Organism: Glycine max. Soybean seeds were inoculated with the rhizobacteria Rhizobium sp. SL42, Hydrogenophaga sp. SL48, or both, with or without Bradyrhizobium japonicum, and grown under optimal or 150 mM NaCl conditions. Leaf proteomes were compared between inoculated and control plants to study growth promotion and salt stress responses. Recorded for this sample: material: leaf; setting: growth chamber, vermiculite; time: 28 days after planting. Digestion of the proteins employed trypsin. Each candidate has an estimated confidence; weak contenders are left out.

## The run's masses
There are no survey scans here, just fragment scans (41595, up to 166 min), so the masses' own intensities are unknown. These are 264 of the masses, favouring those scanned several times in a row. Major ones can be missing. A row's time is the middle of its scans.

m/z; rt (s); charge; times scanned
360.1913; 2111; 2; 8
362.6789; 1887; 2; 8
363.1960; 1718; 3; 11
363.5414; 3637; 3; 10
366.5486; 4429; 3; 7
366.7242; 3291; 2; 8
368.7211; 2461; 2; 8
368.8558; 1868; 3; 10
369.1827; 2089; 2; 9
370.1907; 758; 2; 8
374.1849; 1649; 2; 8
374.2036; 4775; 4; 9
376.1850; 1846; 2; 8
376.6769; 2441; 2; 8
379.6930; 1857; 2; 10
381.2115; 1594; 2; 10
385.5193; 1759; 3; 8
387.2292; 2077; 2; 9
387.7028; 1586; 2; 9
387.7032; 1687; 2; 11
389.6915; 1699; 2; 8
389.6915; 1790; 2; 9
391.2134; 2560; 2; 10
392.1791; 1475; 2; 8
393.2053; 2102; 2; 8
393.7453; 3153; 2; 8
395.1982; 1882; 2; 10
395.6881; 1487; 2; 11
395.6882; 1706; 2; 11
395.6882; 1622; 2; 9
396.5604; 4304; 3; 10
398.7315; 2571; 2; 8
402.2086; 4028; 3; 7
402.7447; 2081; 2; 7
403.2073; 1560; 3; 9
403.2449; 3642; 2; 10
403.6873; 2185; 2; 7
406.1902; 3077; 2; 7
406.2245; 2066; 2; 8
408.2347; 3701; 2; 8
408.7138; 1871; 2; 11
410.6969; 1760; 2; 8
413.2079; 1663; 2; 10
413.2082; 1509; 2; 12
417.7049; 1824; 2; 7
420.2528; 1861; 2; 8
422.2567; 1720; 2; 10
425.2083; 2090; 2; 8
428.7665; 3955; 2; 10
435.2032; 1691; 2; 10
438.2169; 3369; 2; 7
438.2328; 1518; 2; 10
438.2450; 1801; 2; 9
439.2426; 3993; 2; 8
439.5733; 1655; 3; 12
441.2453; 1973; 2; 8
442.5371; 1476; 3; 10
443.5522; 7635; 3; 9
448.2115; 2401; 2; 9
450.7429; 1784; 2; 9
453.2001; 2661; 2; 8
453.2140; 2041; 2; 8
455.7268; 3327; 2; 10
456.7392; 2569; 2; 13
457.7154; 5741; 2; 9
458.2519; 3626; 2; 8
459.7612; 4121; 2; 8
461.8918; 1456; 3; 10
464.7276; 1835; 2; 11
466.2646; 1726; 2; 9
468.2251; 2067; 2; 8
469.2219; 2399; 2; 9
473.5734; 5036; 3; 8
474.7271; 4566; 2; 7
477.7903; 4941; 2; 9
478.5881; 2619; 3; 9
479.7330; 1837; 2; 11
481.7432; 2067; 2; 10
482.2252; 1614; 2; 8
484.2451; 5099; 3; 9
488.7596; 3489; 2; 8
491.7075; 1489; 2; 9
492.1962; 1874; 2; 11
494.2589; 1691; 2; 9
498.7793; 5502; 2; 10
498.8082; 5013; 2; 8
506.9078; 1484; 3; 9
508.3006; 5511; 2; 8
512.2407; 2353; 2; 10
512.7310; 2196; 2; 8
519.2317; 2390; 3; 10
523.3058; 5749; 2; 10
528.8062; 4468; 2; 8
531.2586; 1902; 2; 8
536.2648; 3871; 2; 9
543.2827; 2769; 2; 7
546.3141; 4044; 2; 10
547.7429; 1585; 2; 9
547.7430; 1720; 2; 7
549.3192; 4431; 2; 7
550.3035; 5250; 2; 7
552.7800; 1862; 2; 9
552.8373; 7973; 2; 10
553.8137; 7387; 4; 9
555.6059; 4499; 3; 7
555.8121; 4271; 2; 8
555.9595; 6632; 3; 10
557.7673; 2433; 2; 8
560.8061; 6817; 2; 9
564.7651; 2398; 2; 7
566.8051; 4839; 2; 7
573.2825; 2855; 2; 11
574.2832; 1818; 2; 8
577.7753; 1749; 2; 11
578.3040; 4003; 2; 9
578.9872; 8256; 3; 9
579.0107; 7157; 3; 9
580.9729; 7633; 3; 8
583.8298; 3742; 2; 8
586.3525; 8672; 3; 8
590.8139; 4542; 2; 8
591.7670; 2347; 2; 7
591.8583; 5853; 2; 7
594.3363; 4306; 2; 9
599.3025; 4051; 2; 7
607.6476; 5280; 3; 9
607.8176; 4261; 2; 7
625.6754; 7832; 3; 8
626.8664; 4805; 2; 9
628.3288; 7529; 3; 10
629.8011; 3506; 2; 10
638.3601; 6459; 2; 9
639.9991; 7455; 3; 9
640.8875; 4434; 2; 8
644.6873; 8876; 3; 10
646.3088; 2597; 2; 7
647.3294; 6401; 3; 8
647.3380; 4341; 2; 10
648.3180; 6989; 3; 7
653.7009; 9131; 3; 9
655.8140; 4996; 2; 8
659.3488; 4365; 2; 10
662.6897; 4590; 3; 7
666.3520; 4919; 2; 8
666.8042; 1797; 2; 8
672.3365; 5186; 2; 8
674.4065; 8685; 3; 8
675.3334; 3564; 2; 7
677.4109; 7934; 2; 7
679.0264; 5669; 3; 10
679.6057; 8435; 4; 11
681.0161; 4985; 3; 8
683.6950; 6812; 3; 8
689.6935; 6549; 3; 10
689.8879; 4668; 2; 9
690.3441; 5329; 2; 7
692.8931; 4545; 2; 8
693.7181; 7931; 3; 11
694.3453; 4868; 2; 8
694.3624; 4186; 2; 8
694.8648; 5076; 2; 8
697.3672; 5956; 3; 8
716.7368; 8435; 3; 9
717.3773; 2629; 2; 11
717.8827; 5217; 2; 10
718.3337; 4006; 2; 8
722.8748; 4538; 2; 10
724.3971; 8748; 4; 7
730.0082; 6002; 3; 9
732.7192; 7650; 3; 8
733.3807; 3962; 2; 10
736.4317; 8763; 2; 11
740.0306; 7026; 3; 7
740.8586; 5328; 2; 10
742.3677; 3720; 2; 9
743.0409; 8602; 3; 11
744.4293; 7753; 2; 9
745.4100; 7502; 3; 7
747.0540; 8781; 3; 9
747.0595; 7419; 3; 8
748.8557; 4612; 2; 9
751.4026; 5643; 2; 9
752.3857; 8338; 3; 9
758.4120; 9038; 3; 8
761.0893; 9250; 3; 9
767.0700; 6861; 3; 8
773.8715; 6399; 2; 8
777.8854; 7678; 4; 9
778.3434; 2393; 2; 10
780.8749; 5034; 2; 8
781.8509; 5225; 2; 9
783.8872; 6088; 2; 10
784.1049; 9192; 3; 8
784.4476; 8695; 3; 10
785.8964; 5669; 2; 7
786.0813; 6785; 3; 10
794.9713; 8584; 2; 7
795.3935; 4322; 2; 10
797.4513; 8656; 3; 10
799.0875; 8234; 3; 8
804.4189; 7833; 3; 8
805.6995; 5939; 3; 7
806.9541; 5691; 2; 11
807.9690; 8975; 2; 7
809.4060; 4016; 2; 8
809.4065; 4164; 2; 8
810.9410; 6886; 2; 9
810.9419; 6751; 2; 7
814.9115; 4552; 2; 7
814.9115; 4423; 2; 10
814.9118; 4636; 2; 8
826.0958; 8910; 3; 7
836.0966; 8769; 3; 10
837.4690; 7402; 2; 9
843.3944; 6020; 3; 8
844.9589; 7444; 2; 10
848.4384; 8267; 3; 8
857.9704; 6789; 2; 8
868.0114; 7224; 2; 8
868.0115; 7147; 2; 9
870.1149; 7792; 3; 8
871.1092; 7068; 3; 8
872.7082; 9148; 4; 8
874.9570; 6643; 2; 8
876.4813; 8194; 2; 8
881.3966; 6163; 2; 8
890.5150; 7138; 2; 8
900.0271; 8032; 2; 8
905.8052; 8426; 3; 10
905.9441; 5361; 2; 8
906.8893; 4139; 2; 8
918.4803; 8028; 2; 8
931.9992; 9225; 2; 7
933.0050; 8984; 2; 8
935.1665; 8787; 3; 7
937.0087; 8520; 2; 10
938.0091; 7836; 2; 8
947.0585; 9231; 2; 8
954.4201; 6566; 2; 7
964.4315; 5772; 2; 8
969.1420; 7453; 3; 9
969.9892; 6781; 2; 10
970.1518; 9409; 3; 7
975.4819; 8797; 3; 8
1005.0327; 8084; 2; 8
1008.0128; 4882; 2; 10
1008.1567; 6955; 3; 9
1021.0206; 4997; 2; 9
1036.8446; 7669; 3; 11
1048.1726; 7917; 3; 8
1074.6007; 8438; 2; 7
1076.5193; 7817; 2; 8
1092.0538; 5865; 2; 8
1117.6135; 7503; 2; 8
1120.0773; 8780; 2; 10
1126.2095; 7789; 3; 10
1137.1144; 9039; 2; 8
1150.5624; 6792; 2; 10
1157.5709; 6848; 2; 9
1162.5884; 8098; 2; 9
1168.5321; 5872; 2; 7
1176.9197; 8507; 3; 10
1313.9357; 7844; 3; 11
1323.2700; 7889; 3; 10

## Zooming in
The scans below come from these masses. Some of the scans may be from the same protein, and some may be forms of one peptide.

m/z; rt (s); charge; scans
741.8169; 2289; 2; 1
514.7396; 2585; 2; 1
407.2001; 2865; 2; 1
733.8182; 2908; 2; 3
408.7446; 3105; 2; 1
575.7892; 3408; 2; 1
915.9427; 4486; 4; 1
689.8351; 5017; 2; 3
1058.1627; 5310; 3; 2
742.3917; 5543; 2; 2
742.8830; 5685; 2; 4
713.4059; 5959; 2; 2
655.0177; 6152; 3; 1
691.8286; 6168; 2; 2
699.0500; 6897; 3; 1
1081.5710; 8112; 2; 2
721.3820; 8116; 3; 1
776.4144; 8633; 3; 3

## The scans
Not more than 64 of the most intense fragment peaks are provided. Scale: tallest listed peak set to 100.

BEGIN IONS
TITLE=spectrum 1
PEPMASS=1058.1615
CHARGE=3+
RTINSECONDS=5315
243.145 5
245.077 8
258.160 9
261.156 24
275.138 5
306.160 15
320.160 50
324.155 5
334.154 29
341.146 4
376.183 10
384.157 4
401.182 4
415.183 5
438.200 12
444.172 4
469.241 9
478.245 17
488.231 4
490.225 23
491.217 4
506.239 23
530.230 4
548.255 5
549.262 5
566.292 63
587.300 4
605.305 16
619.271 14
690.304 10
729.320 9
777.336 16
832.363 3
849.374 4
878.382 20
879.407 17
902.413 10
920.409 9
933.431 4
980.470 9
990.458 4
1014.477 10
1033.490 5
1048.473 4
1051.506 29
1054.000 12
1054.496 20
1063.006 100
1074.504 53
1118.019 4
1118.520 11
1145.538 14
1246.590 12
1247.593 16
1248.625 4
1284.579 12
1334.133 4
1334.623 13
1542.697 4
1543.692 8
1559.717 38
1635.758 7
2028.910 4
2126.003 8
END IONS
Putative IDs:
1) TAFWVDEAQPPENKPSETAPVTSAENDNK: very strong, 99%
Fragment ions:
m/z 1063.006: y20++
m/z 566.292: PPENK internal
m/z 1074.504: y10
m/z 320.160: b3
m/z 1559.717: y15
m/z 334.154: FW internal
m/z 261.156: y2
m/z 506.239: b4
m/z 490.225: y4
m/z 878.382: y8
m/z 1054.496: y20-NH3++
m/z 478.245: a4
m/z 605.305: b5
m/z 777.336: y7
m/z 1247.593: y12 M+1
m/z 306.160: FW-CO internal
m/z 619.271: y5
m/z 1284.579: y24++
m/z 1246.590: y12
m/z 438.200: PPEN internal
m/z 1054.000: y20-H2O++
m/z 1118.520: y21-NH3++
m/z 376.183: y3
m/z 1014.477: b18++
m/z 690.304: y6
m/z 920.409: b8
m/z 469.241: PENK internal
m/z 245.077: DE internal
m/z 243.145: y2-H2O
m/z 415.183: VDEA internal
m/z 324.155: PPE internal
m/z 401.182: WVD internal
m/z 1118.019: y21-H2O++
m/z 488.231: b4-H2O
m/z 587.300: b5-H2O
m/z 1048.473: b9
m/z 1334.133: y25++
m/z 444.172: DEAQ internal
m/z 1542.697: y15-NH3
m/z 341.146: PEN internal
m/z 849.374: b7

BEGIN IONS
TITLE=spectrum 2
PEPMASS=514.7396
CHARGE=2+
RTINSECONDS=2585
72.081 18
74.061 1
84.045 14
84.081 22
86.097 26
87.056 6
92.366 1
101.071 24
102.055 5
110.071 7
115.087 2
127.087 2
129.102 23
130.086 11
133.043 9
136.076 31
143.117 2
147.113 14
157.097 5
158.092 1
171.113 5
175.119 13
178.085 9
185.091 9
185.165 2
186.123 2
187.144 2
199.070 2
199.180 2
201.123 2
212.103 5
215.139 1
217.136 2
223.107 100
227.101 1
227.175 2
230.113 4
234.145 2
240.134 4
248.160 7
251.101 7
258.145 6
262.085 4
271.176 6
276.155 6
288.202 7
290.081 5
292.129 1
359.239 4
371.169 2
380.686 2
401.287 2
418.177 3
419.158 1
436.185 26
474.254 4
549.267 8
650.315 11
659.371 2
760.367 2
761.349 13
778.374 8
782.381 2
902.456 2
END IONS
Putative IDs:
1) SYQTIC(+57.02)EK: very strong, 99%
Fragment ions:
m/z 223.107: a2
m/z 136.076: Imm-Y
m/z 436.185: y3
m/z 86.097: Imm-L/I
m/z 101.071: Imm-Q
m/z 129.102: y1-H2O
m/z 84.081: Imm-K-NH3
m/z 84.045: Imm-E-H2O
m/z 147.113: y1
m/z 761.349: y6-NH3
m/z 650.315: y5
m/z 130.086: y1-NH3
m/z 133.043: Imm-C(cam)
m/z 778.374: y6
m/z 549.267: y4
m/z 251.101: b2
m/z 276.155: y2
m/z 258.145: y2-H2O
m/z 102.055: Imm-E
m/z 290.081: C(+57.02)E internal
m/z 212.103: QT-H2O internal
m/z 262.085: C(+57.02)E-CO internal
m/z 230.113: QT internal
m/z 418.177: y3-H2O
m/z 380.686: y6-H2O++
m/z 760.367: y6-H2O
m/z 187.144: TI-CO internal
m/z 419.158: y3-NH3
m/z 292.129: YQ internal
m/z 74.061: Imm-T
m/z 215.139: TI internal

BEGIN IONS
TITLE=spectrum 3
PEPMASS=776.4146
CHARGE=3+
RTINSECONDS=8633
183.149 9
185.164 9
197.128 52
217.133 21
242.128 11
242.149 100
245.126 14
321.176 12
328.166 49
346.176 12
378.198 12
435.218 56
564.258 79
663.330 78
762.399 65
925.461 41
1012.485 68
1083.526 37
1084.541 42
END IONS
Putative IDs:
1) AAVLGFVGAPFTLASYVVEGGSSK: strong, 90%
Fragment ions:
m/z 242.149: b3
m/z 564.258: y6
m/z 663.330: y7
m/z 1012.485: y10
m/z 762.399: y8
m/z 435.218: y5
m/z 328.166: PFT-H2O internal
m/z 925.461: y9
m/z 1083.526: y11
m/z 217.133: PF-CO internal
m/z 245.126: PF internal
m/z 378.198: y4
m/z 346.176: PFT internal
m/z 321.176: y3

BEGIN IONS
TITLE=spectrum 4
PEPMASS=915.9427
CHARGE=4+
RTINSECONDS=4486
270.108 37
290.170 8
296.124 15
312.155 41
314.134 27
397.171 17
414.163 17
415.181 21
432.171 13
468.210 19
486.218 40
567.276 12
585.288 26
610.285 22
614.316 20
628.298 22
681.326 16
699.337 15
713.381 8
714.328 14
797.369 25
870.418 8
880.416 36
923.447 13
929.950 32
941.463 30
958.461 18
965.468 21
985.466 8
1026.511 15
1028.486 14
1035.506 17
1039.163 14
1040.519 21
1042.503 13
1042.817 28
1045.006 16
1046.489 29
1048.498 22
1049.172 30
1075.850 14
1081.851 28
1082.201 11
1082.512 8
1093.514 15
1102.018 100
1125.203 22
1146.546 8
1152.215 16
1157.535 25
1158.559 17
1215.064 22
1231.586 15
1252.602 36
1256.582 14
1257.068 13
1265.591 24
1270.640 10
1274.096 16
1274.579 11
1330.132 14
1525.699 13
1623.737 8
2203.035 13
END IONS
Putative IDs:
1) ASESGPVASENKPPEAAHVASADPETKPSETAVETVA: strong, 90%
Fragment ions:
m/z 1102.018: b23++
m/z 486.218: PSETA internal
m/z 270.108: b3-H2O
m/z 1252.602: y25++
m/z 880.416: b18++
m/z 929.950: b19++
m/z 314.134: PSE internal
m/z 585.288: PSETAV internal
m/z 1157.535: b12
m/z 1265.591: b26++
m/z 610.285: b7-H2O
m/z 1125.203: y34+++
m/z 1215.064: b25++
m/z 628.298: b7
m/z 1048.498: b32+++
m/z 965.468: b20++
m/z 415.181: PSET internal
m/z 1035.506: b22-H2O++
m/z 414.163: b5-H2O
m/z 681.326: b8-H2O
m/z 1093.514: b23-NH3++
m/z 699.337: b8
m/z 296.124: PSE-H2O internal
m/z 1256.582: b26-H2O++
m/z 432.171: b5
m/z 1257.068: b26-NH3++
m/z 2203.035: b23
m/z 290.170: y3
m/z 1146.546: y23-H2O++
m/z 1082.512: y22-NH3++
m/z 985.466: y10-H2O

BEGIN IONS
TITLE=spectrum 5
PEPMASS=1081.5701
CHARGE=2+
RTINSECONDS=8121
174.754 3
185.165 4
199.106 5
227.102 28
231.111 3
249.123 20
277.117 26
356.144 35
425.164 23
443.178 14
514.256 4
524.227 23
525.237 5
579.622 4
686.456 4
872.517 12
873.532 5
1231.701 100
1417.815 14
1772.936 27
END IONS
Putative IDs:
1) EFIPEESVPYVGEALTILR: strong, 90%
Fragment ions:
m/z 1231.701: y11
m/z 356.144: PEE internal
m/z 227.102: PE internal
m/z 1772.936: y16
m/z 277.117: b2
m/z 249.123: a2
m/z 443.178: PEES internal
m/z 872.517: y8
m/z 199.106: PE-CO internal
m/z 686.456: y6

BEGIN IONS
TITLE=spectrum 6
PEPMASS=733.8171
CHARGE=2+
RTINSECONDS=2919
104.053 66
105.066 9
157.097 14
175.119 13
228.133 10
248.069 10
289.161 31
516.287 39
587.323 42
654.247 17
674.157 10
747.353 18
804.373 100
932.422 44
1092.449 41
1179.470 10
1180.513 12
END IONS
Putative IDs:
1) VGMSC(+57.02)QGC(+57.02)AGAVNR: very strong, 99%
Fragment ions:
m/z 804.373: y8
m/z 104.053: Imm-M
m/z 932.422: y9
m/z 587.323: y6
m/z 1092.449: y10
m/z 516.287: y5
m/z 289.161: y2
m/z 747.353: y7
m/z 157.097: b2
m/z 175.119: y1
m/z 228.133: GAV internal
m/z 248.069: SC(+57.02) internal

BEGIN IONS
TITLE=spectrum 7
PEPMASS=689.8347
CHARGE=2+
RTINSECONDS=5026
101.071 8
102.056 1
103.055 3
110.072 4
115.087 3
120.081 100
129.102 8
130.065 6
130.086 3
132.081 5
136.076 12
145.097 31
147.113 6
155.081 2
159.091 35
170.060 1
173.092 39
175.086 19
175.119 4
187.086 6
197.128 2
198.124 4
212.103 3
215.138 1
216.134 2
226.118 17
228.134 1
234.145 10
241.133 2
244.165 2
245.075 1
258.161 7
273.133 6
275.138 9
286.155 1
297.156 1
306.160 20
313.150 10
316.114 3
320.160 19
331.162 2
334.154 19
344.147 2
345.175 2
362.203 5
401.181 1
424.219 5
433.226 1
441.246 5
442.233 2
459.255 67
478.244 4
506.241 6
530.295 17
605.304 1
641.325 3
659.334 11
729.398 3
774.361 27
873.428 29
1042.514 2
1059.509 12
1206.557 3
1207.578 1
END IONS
Putative IDs:
1) TAFWVDEAPQSK: very strong, 99%
Fragment ions:
m/z 120.081: Imm-F
m/z 459.255: y4
m/z 173.092: b2
m/z 159.091: Imm-W
m/z 145.097: a2
m/z 873.428: y8
m/z 774.361: y7
m/z 306.160: FW-CO internal
m/z 334.154: FW internal
m/z 320.160: b3
m/z 226.118: PQ internal
m/z 530.295: y5
m/z 1059.509: y9
m/z 659.334: y6
m/z 234.145: y2
m/z 313.150: PQS internal
m/z 101.071: Imm-Q
m/z 129.102: y1-H2O
m/z 258.161: WV-CO internal
m/z 147.113: y1
m/z 506.241: b4
m/z 441.246: y4-H2O
m/z 362.203: y3
m/z 478.244: a4
m/z 198.124: PQ-CO internal
m/z 641.325: y6-H2O
m/z 130.086: y1-NH3
m/z 316.114: DEA internal
m/z 216.134: y2-H2O
m/z 442.233: y4-NH3
m/z 344.147: VDE internal
m/z 345.175: y3-NH3
m/z 155.081: b2-H2O
m/z 286.155: WV internal
m/z 102.056: Imm-E
m/z 401.181: WVD internal
m/z 245.075: DE internal
m/z 433.226: FWV internal
m/z 605.304: b5
m/z 297.156: APQ internal

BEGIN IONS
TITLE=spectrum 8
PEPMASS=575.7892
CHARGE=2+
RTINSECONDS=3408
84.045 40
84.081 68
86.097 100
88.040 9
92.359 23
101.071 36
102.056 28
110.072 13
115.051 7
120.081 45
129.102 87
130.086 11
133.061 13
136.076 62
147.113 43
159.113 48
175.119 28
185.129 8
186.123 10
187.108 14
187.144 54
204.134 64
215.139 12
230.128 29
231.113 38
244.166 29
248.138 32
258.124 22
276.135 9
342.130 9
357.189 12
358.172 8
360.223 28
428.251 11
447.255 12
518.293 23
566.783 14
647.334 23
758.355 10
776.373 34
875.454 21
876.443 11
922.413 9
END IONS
Putative IDs:
1) QFVEEASGVGK: very strong, 99%
Fragment ions:
m/z 129.102: y1-H2O
m/z 84.081: Imm-K-NH3
m/z 204.134: y2
m/z 120.081: Imm-F
m/z 147.113: y1
m/z 84.045: Imm-E-H2O
m/z 101.071: a1
m/z 776.373: y8
m/z 248.138: a2
m/z 102.056: Imm-E
m/z 360.223: y4
m/z 647.334: y7
m/z 518.293: y6
m/z 258.124: b2-H2O
m/z 875.454: y9
m/z 566.783: prec-H2O++
m/z 187.108: y2-NH3
m/z 447.255: y5
m/z 357.189: b3-H2O
m/z 130.086: y1-NH3
m/z 186.123: y2-H2O
m/z 758.355: y8-H2O
m/z 276.135: b2
m/z 358.172: b3-NH3

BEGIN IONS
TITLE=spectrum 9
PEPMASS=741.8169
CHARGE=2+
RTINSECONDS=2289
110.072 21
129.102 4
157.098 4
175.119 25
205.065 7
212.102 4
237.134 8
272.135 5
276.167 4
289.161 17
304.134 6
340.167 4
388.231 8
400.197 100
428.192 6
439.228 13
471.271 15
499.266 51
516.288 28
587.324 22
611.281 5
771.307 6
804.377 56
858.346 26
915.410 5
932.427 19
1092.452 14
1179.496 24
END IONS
Against scan 6, the neutral mass is about 16.00 Da heavier. Recurring here: scan 6's b2, y1, y2, y5, y6, y8, y9 and y10.
Putative IDs:
1) VGM(+15.99)SC(+57.02)QGC(+57.02)AGAVNR: very strong, 99%
Fragment ions:
m/z 804.377: y8
m/z 499.266: y5-NH3
m/z 516.288: y5
m/z 175.119: y1
m/z 1179.496: y11
m/z 587.324: y6
m/z 932.427: y9
m/z 289.161: y2
m/z 1092.452: y10
m/z 388.231: y3
m/z 205.065: GM(+15.99) internal
m/z 304.134: b3
m/z 272.135: y2-NH3
m/z 915.410: y9-NH3
m/z 129.102: a2
m/z 157.098: b2

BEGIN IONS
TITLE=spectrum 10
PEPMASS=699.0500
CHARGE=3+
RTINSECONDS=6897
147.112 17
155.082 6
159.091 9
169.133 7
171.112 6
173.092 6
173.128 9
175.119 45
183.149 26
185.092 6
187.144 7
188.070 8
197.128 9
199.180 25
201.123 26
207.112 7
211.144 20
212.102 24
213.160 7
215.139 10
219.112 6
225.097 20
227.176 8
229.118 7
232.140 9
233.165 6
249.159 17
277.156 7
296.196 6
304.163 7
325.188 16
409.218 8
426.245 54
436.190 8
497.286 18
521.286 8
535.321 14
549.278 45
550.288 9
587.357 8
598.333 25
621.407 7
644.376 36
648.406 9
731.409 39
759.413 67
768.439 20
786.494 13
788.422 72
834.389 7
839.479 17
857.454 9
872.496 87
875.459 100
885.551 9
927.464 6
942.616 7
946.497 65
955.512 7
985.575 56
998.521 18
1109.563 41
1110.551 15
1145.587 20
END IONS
Putative IDs:
1) SHPNLPLILYASGSGGLLER at M+1: very strong, 99%
Fragment ions:
m/z 875.459: y9
m/z 872.496: b8
m/z 788.422: y8
m/z 759.413: b7
m/z 946.497: y10
m/z 985.575: b9
m/z 175.119: y1
m/z 549.278: b5
m/z 1109.563: y11
m/z 731.409: y7
m/z 644.376: y6
m/z 183.149: LP-CO internal
m/z 199.180: LI-CO internal
m/z 212.102: PN internal
m/z 211.144: LP internal
m/z 225.097: b2
m/z 249.159: LY-CO internal
m/z 325.188: PNL internal
m/z 535.321: PNLPL internal
m/z 648.406: PNLPLI internal
m/z 857.454: y9-H2O
m/z 587.357: y5
m/z 521.286: a5
m/z 227.176: LI internal
m/z 436.190: b4
m/z 277.156: LY internal
m/z 304.163: y2
m/z 171.112: GL internal

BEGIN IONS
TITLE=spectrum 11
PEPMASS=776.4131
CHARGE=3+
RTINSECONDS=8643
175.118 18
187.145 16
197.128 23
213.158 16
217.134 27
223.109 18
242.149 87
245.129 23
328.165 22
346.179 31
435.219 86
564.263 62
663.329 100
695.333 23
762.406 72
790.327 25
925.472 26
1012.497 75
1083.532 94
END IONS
The same precursor as scan 3 and at about the same time. Recurring here: scan 3's b3, y5, y6, y7, y8, y9, y10 and y11.
Putative IDs:
1) AAVLGFVGAPFTLASYVVEGGSSK: strong, 90%
Fragment ions:
m/z 663.329: y7
m/z 1083.532: y11
m/z 242.149: b3
m/z 435.219: y5
m/z 1012.497: y10
m/z 762.406: y8
m/z 564.263: y6
m/z 346.179: PFT internal
m/z 217.134: PF-CO internal
m/z 925.472: y9
m/z 245.129: PF internal
m/z 328.165: PFT-H2O internal
m/z 213.158: VL internal

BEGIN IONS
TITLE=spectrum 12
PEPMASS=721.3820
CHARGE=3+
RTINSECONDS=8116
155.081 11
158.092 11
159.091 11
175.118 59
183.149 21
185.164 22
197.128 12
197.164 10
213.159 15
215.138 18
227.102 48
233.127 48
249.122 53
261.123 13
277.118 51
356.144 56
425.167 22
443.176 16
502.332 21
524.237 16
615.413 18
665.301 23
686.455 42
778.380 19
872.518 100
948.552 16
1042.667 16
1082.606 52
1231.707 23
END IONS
Same neutral mass as scan 5, at another charge and at about the same time. Shared peaks include scan 5's b2, y6, y8 and y11.
Putative IDs:
1) EFIPEESVPYVGEALTILR: strong, 90%
Fragment ions:
m/z 872.518: y8
m/z 175.118: y1
m/z 356.144: PEE internal
m/z 249.122: a2
m/z 277.118: b2
m/z 227.102: PE internal
m/z 233.127: PY-CO internal
m/z 686.455: y6
m/z 1231.707: y11
m/z 502.332: y4
m/z 615.413: y5
m/z 215.138: LT internal
m/z 443.176: PEES internal
m/z 261.123: PY internal
m/z 197.128: VP internal
m/z 158.092: y1-NH3

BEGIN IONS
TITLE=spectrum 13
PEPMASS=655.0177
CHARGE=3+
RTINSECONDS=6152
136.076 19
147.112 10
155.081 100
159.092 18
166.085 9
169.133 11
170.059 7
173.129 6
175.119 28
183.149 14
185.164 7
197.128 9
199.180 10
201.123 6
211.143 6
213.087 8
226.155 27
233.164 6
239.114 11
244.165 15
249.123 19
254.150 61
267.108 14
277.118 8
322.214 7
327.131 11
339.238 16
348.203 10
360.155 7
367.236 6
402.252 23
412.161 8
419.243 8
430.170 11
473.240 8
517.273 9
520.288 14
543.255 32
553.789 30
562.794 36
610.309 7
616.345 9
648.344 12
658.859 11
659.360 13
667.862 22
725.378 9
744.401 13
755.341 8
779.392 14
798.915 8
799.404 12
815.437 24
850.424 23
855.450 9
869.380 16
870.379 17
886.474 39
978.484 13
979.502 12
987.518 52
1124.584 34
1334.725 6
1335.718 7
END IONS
Putative IDs:
1) GPVIFDPIHTAAQVDQVR: very strong, 99%
Fragment ions:
m/z 155.081: b2
m/z 254.150: b3
m/z 987.518: y9
m/z 886.474: y8
m/z 562.794: y10++
m/z 1124.584: y10
m/z 553.789: y10-H2O++
m/z 175.119: y1
m/z 226.155: a3
m/z 815.437: y7
m/z 402.252: y3
m/z 667.862: y12++
m/z 339.238: a4
m/z 520.288: PIHTA internal
m/z 183.149: PI-CO internal
m/z 744.401: y6
m/z 659.360: y12-H2O++ M+1
m/z 239.114: HT internal
m/z 658.859: y12-H2O++
m/z 169.133: PV-CO internal
m/z 348.203: PIH internal
m/z 725.378: y13++
m/z 616.345: y5
m/z 517.273: y4
m/z 855.450: y15++
m/z 197.128: PV internal
m/z 213.087: DP internal
m/z 798.915: y14++
m/z 473.240: IFDP internal
m/z 360.155: FDP internal
m/z 1335.718: y12 M+1
m/z 367.236: b4
m/z 211.143: PI internal
m/z 1334.725: y12

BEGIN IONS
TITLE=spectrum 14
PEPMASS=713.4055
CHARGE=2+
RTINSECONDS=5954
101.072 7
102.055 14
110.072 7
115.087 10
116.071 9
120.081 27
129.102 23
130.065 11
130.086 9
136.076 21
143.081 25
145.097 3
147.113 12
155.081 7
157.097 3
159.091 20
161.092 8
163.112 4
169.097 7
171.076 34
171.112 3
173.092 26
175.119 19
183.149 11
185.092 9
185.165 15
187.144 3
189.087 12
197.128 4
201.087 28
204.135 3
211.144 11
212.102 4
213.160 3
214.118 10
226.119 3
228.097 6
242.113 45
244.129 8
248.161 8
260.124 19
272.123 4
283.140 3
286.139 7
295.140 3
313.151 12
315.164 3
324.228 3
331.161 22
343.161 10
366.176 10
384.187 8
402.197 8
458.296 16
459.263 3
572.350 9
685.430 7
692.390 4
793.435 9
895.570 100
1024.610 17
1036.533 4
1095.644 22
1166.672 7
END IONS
Putative IDs:
1) STAAAEPLLLNAVR: very strong, 99%
Fragment ions:
m/z 895.570: y8
m/z 242.113: b3-H2O
m/z 171.076: b2-H2O
m/z 201.087: AE internal
m/z 173.092: TA internal
m/z 143.081: AA internal
m/z 1095.644: y10
m/z 331.161: b4
m/z 175.119: y1
m/z 260.124: b3
m/z 1024.610: y9
m/z 102.055: Imm-E
m/z 189.087: b2
m/z 313.151: b4-H2O
m/z 183.149: PL-CO internal
m/z 211.144: PL internal
m/z 214.118: AAA internal
m/z 115.087: AA-CO internal
m/z 343.161: AAAE internal
m/z 572.350: y5
m/z 161.092: a2
m/z 244.129: TAA internal
m/z 402.197: b5
m/z 384.187: b5-H2O
m/z 155.081: TA-H2O internal
m/z 1166.672: y11
m/z 685.430: y6
m/z 272.123: AAE internal
m/z 226.119: TAA-H2O internal
m/z 324.228: PLL internal
m/z 459.263: y4
m/z 315.164: TAAA internal
m/z 171.112: AV internal
m/z 145.097: TA-CO internal

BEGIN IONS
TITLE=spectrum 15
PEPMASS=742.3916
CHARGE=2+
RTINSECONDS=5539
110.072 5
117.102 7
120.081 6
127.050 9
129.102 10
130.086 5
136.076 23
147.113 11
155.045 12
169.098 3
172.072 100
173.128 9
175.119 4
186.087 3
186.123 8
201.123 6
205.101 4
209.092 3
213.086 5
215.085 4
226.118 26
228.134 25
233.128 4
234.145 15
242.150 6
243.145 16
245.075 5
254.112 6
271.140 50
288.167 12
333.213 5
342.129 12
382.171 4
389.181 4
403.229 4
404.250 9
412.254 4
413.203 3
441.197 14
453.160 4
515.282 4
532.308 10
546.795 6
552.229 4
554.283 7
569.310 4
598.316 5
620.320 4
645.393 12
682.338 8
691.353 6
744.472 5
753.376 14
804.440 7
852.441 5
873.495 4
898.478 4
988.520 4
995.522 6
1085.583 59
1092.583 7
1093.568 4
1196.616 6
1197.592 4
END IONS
Putative IDs:
1) GNVQPDEVLQAVSK: very strong, 99%
Fragment ions:
m/z 172.072: b2
m/z 1085.583: y10
m/z 271.140: b3
m/z 226.118: QP internal
m/z 228.134: VQ internal
m/z 243.145: a3
m/z 234.145: y2
m/z 441.197: PDEV internal
m/z 155.045: b2-NH3
m/z 645.393: y6
m/z 342.129: PDE internal
m/z 147.113: y1
m/z 129.102: y1-H2O
m/z 532.308: y5
m/z 404.250: y4
m/z 682.338: PDEVLQ internal
m/z 554.283: PDEVL internal
m/z 254.112: b3-NH3
m/z 1196.616: y11-NH3
m/z 242.150: LQ internal
m/z 333.213: y3
m/z 213.086: PD internal
m/z 130.086: y1-NH3
m/z 245.075: DE internal
m/z 598.316: y11-H2O++
m/z 515.282: y5-NH3
m/z 412.254: VLQA internal
m/z 382.171: b4-NH3

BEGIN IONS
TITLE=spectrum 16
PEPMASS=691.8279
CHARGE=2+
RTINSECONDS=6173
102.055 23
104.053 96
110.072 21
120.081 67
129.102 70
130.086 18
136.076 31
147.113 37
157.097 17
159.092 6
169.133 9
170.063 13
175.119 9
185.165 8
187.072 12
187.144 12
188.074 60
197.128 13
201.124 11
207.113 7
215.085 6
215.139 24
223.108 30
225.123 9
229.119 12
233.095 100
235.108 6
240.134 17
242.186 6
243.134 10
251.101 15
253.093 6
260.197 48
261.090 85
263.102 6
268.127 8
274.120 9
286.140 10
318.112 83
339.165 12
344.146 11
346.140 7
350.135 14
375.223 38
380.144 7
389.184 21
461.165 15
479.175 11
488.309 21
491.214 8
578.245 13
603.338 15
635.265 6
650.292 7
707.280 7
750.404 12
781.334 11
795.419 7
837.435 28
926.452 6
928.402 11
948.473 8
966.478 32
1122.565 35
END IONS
Putative IDs:
1) MEGVESFDIDLK: very strong, 99%
Fragment ions:
m/z 233.095: a2
m/z 104.053: Imm-M
m/z 261.090: b2
m/z 318.112: b3
m/z 129.102: y1-H2O
m/z 120.081: Imm-F
m/z 260.197: y2
m/z 375.223: y3
m/z 147.113: y1
m/z 1122.565: y10
m/z 966.478: y8
m/z 837.435: y7
m/z 102.055: Imm-E
m/z 488.309: y4
m/z 130.086: y1-NH3
m/z 157.097: GV internal
m/z 603.338: y5
m/z 350.135: SFD internal
m/z 187.072: EG internal
m/z 229.119: VE internal
m/z 750.404: y6
m/z 479.175: ESFD internal
m/z 201.124: VE-CO internal
m/z 344.146: DID internal
m/z 286.140: EGV internal
m/z 268.127: EGV-H2O internal
m/z 491.214: FDID internal
m/z 948.473: y8-H2O
m/z 207.113: SF-CO internal
m/z 263.102: FD internal
m/z 235.108: SF internal
m/z 242.186: y2-H2O

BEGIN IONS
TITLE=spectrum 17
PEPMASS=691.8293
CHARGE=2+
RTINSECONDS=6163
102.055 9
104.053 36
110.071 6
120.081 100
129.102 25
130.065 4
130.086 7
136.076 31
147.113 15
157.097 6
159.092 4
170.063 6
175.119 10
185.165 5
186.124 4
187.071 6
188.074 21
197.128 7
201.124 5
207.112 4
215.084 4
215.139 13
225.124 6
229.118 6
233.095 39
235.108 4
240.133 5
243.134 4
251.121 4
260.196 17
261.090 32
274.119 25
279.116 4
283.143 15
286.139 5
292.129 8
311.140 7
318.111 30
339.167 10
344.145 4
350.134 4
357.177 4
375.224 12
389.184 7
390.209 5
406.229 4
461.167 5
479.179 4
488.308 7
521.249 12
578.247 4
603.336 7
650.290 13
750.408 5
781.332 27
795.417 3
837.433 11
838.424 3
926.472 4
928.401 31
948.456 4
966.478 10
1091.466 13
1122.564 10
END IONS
The same precursor as scan 16 and at about the same time. The peaks in common include that scan's y2, y3, y4, y5, y6, y7, y8 and y10.
Putative IDs:
1) MEGVESFDIDLK: very strong, 99%
Fragment ions:
m/z 120.081: Imm-F
m/z 233.095: a2
m/z 104.053: Imm-M
m/z 261.090: b2
m/z 318.111: b3
m/z 129.102: y1-H2O
m/z 260.196: y2
m/z 147.113: y1
m/z 375.224: y3
m/z 837.433: y7
m/z 966.478: y8
m/z 1122.564: y10
m/z 102.055: Imm-E
m/z 130.086: y1-NH3
m/z 488.308: y4
m/z 603.336: y5
m/z 229.118: VE internal
m/z 187.071: EG internal
m/z 157.097: GV internal
m/z 286.139: EGV internal
m/z 750.408: y6
m/z 201.124: VE-CO internal
m/z 479.179: ESFD internal
m/z 344.145: DID internal
m/z 207.112: SF-CO internal
m/z 350.134: SFD internal
m/z 235.108: SF internal
Probable co-eluting peptide: GSFYFMEMNTR/2 at m/z 691.80, with y1 175.119, b3 292.129, y3 390.209, y4 521.249, y5 650.290, y6 781.332, y7 928.401, y8 1091.466

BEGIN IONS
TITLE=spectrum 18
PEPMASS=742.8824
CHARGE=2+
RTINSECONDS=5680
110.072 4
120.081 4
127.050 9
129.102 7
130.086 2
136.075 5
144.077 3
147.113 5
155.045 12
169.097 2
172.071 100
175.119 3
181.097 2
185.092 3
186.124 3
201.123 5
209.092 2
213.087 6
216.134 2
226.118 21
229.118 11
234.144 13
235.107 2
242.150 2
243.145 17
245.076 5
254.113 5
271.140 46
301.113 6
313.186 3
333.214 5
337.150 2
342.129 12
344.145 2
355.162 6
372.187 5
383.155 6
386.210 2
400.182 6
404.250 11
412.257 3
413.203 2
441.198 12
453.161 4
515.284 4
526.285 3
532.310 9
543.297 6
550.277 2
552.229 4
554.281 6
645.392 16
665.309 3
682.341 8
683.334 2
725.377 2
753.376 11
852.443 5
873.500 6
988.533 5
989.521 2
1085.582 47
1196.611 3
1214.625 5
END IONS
Putative IDs:
1) GNVEPDEVLQAVSK: very strong, 99%
Fragment ions:
m/z 172.071: b2
m/z 1085.582: y10
m/z 271.140: b3
m/z 243.145: a3
m/z 645.392: y6
m/z 234.144: y2
m/z 342.129: EPD internal
m/z 441.198: VEPD internal
m/z 155.045: b2-NH3
m/z 229.118: VE internal
m/z 404.250: y4
m/z 532.310: y5
m/z 682.341: PDEVLQ internal
m/z 129.102: y1-H2O
m/z 554.281: PDEVL internal
m/z 383.155: b4-NH3
m/z 213.087: PD internal
m/z 873.500: y8
m/z 543.297: y10++
m/z 400.182: b4
m/z 1214.625: y11
m/z 254.113: b3-NH3
m/z 988.533: y9
m/z 372.187: a4
m/z 201.123: VE-CO internal
m/z 245.076: DE internal
m/z 333.214: y3
m/z 147.113: y1
m/z 515.284: y5-NH3
m/z 412.257: VLQA internal
m/z 1196.611: y11-H2O
m/z 185.092: PD-CO internal
m/z 144.077: a2
m/z 313.186: LQA internal
m/z 242.150: LQ internal
m/z 216.134: y2-H2O
m/z 130.086: y1-NH3
m/z 344.145: DEV internal

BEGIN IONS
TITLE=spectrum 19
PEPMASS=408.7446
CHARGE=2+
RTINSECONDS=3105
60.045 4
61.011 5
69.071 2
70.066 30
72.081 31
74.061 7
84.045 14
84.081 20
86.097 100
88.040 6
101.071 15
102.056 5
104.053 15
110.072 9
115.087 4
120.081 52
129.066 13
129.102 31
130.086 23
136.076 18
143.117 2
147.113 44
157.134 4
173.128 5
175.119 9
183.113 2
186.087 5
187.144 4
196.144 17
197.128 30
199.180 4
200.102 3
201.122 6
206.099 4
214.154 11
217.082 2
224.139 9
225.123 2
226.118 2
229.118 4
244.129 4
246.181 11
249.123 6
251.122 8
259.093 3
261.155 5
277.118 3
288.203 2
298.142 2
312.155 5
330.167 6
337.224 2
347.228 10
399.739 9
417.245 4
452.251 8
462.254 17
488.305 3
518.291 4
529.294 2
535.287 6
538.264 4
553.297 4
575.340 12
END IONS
Putative IDs:
1) QIIDTVK: very strong, 99%
Fragment ions:
m/z 86.097: Imm-L/I
m/z 147.113: y1
m/z 72.081: Imm-V
m/z 129.102: y1-H2O
m/z 130.086: y1-NH3
m/z 84.081: Imm-K-NH3
m/z 462.254: y4
m/z 101.071: a1
m/z 84.045: Imm-Q-NH3
m/z 575.340: y5
m/z 246.181: y2
m/z 214.154: a2
m/z 347.228: y3
m/z 399.739: prec-H2O++
m/z 224.139: b2-H2O
m/z 452.251: b4-H2O
m/z 74.061: Imm-T
m/z 88.040: Imm-D
m/z 330.167: IDT internal
m/z 201.122: TV internal
m/z 312.155: IDT-H2O internal
m/z 173.128: TV-CO internal
m/z 229.118: ID internal
m/z 553.297: b5-H2O
m/z 337.224: b3-H2O
m/z 225.123: b2-NH3
m/z 217.082: DT internal
m/z 183.113: TV-H2O internal

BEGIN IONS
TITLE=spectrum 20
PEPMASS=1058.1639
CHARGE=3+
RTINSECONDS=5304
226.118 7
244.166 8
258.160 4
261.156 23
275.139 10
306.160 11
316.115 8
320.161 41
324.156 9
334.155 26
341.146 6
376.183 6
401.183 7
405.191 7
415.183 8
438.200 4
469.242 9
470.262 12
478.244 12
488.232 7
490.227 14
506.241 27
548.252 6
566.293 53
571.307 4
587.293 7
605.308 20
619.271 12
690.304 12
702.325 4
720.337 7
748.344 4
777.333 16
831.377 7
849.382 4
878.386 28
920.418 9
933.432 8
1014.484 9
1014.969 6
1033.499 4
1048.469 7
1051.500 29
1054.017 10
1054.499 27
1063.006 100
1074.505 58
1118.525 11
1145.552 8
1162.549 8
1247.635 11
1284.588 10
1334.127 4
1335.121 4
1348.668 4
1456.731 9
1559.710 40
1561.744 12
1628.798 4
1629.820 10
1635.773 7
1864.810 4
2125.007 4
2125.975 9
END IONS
The same precursor as scan 1 and at about the same time. Recurring here: that scan's y6, y7, y8, y10, y15, y20++, y24++ and y25++.
Putative IDs:
1) TAFWVDEAQPPENKPSETAPVTSAENDNK: very strong, 99%
Fragment ions:
m/z 1063.006: y20++
m/z 1074.505: y10
m/z 566.293: PPENK internal
m/z 320.161: b3
m/z 1559.710: y15
m/z 878.386: y8
m/z 506.241: b4
m/z 1054.499: y20-NH3++
m/z 334.155: FW internal
m/z 261.156: y2
m/z 605.308: b5
m/z 777.333: y7
m/z 490.227: y4
m/z 478.244: a4
m/z 619.271: y5
m/z 690.304: y6
m/z 1118.525: y21-NH3++
m/z 306.160: FW-CO internal
m/z 1284.588: y24++
m/z 1054.017: y20-H2O++
m/z 469.242: PENK internal
m/z 920.418: b8
m/z 1014.484: b18++
m/z 324.156: PPE internal
m/z 316.115: DEA internal
m/z 1162.549: y22++
m/z 415.183: VDEA internal
m/z 1145.552: y11
m/z 488.232: b4-H2O
m/z 226.118: QP internal
m/z 587.293: b5-H2O
m/z 1048.469: b9
m/z 720.337: b6
m/z 401.183: WVD internal
m/z 405.191: AFW internal
m/z 831.377: b7-H2O
m/z 376.183: y3
m/z 341.146: PEN internal
m/z 548.252: FWVD internal
m/z 849.382: b7
m/z 438.200: PPEN internal
m/z 2125.007: y20
m/z 702.325: b6-H2O
m/z 1334.127: y25++

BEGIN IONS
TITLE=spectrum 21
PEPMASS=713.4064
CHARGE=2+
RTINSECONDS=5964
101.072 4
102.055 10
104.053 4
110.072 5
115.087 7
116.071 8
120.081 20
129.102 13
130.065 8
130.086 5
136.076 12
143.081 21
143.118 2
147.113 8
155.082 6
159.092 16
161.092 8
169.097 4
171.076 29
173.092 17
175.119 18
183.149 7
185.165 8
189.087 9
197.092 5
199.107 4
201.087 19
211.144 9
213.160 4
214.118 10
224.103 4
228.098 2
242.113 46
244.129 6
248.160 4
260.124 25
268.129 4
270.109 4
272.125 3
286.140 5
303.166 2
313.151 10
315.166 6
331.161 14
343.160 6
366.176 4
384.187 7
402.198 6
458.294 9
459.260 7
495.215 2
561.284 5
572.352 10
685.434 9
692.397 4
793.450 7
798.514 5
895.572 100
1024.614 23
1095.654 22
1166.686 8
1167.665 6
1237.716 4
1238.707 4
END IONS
Same precursor as scan 14 and at about the same time. Recurring here: scan 14's b5, y1, y5, y6, y8, y9, y10 and y11.
Putative IDs:
1) STAAAEPLLLNAVR: very strong, 99%
Fragment ions:
m/z 895.572: y8
m/z 242.113: b3-H2O
m/z 171.076: b2-H2O
m/z 260.124: b3
m/z 1024.614: y9
m/z 1095.654: y10
m/z 143.081: AA internal
m/z 201.087: AE internal
m/z 175.119: y1
m/z 173.092: TA internal
m/z 331.161: b4
m/z 572.352: y5
m/z 313.151: b4-H2O
m/z 214.118: AAA internal
m/z 102.055: Imm-E
m/z 211.144: PL internal
m/z 685.434: y6
m/z 189.087: b2
m/z 161.092: a2
m/z 1166.686: y11
m/z 115.087: AA-CO internal
m/z 183.149: PL-CO internal
m/z 384.187: b5-H2O
m/z 402.198: b5
m/z 155.082: TA-H2O internal
m/z 315.166: TAAA internal
m/z 244.129: TAA internal
m/z 343.160: AAAE internal
m/z 798.514: y7
m/z 1237.716: y12
m/z 272.125: AAE internal
m/z 303.166: a4

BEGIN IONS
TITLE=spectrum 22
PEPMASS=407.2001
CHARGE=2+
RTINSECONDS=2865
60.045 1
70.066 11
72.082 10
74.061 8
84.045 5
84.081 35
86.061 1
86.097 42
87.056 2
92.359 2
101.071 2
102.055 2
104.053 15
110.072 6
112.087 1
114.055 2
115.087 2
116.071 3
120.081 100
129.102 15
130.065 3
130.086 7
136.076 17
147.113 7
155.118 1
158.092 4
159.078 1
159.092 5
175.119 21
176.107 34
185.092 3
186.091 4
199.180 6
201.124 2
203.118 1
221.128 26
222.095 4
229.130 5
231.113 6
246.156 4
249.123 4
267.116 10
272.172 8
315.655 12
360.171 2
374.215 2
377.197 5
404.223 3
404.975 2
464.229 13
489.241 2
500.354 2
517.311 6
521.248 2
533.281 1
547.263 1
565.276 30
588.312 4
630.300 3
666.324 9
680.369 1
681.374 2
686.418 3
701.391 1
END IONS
Putative IDs:
1) FTTSMAR: very strong, 99%
Fragment ions:
m/z 120.081: Imm-F
m/z 565.276: y5
m/z 221.128: a2
m/z 175.119: y1
m/z 104.053: Imm-M
m/z 464.229: y4
m/z 666.324: y6
m/z 74.061: Imm-T
m/z 231.113: b2-H2O
m/z 229.130: y2-NH3
m/z 377.197: y3
m/z 246.156: y2
m/z 249.123: b2
m/z 158.092: y1-NH3
m/z 360.171: y3-NH3
m/z 60.045: Imm-S
m/z 112.087: Imm-R-NH3
m/z 547.263: y5-H2O

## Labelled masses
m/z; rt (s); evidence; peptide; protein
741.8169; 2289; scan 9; VGM(+15.99)SC(+57.02)QGC(+57.02)AGAVNR; HMA domain-containing protein (C6SVX9)
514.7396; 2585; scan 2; SYQTIC(+57.02)EK; Uroporphyrinogen decarboxylase (C6TEE8)
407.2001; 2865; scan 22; FTTSMAR; Uroporphyrinogen decarboxylase (C6TEE8)
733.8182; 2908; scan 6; VGMSC(+57.02)QGC(+57.02)AGAVNR; HMA domain-containing protein (C6SVX9)
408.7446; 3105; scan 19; QIIDTVK; Uroporphyrinogen decarboxylase (C6TEE8)
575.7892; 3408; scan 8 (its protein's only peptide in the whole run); QFVEEASGVGK; non-specific serine/threonine protein kinase (I1JJV5) (rests on one peptide)
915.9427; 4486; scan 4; ASESGPVASENKPPEAAHVASADPETKPSETAVETVA; HMA domain-containing protein (C6SVX9)
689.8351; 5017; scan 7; TAFWVDEAPQSK; a variant or close relative of HMA domain-containing protein (C6SVX9)
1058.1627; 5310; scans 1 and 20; TAFWVDEAQPPENKPSETAPVTSAENDNK; HMA domain-containing protein (C6SVX9)
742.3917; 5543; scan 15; GNVQPDEVLQAVSK; HMA domain-containing protein (C6SVX9)
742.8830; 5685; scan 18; GNVEPDEVLQAVSK; HMA domain-containing protein (C6SVX9) (or a close relative)
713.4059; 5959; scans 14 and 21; STAAAEPLLLNAVR; a variant or close relative of Uroporphyrinogen decarboxylase (C6TEE8)
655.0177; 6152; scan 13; GPVIFDPIHTAAQVDQVR; Uroporphyrinogen decarboxylase (C6TEE8)
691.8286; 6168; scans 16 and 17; MEGVESFDIDLK; HMA domain-containing protein (C6SVX9)
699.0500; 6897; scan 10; SHPNLPLILYASGSGGLLER at M+1; Uroporphyrinogen decarboxylase (C6TEE8)
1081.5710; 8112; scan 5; EFIPEESVPYVGEALTILR; Uroporphyrinogen decarboxylase (C6TEE8)
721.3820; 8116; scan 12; EFIPEESVPYVGEALTILR; Uroporphyrinogen decarboxylase (C6TEE8)
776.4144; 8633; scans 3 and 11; AAVLGFVGAPFTLASYVVEGGSSK; Uroporphyrinogen decarboxylase (C6TEE8)

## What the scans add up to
- Scans 1, 4, 6, 7, 9, 15, 16, 17, 18 and 20: 7 peptides of HMA domain-containing protein (LOC100305622, C6SVX9) or of its close relatives.
- Scans 2, 3, 5, 10, 11, 12, 13, 14, 19, 21 and 22: 8 peptides of Uroporphyrinogen decarboxylase (LOC100800753, C6TEE8) or of its close relatives.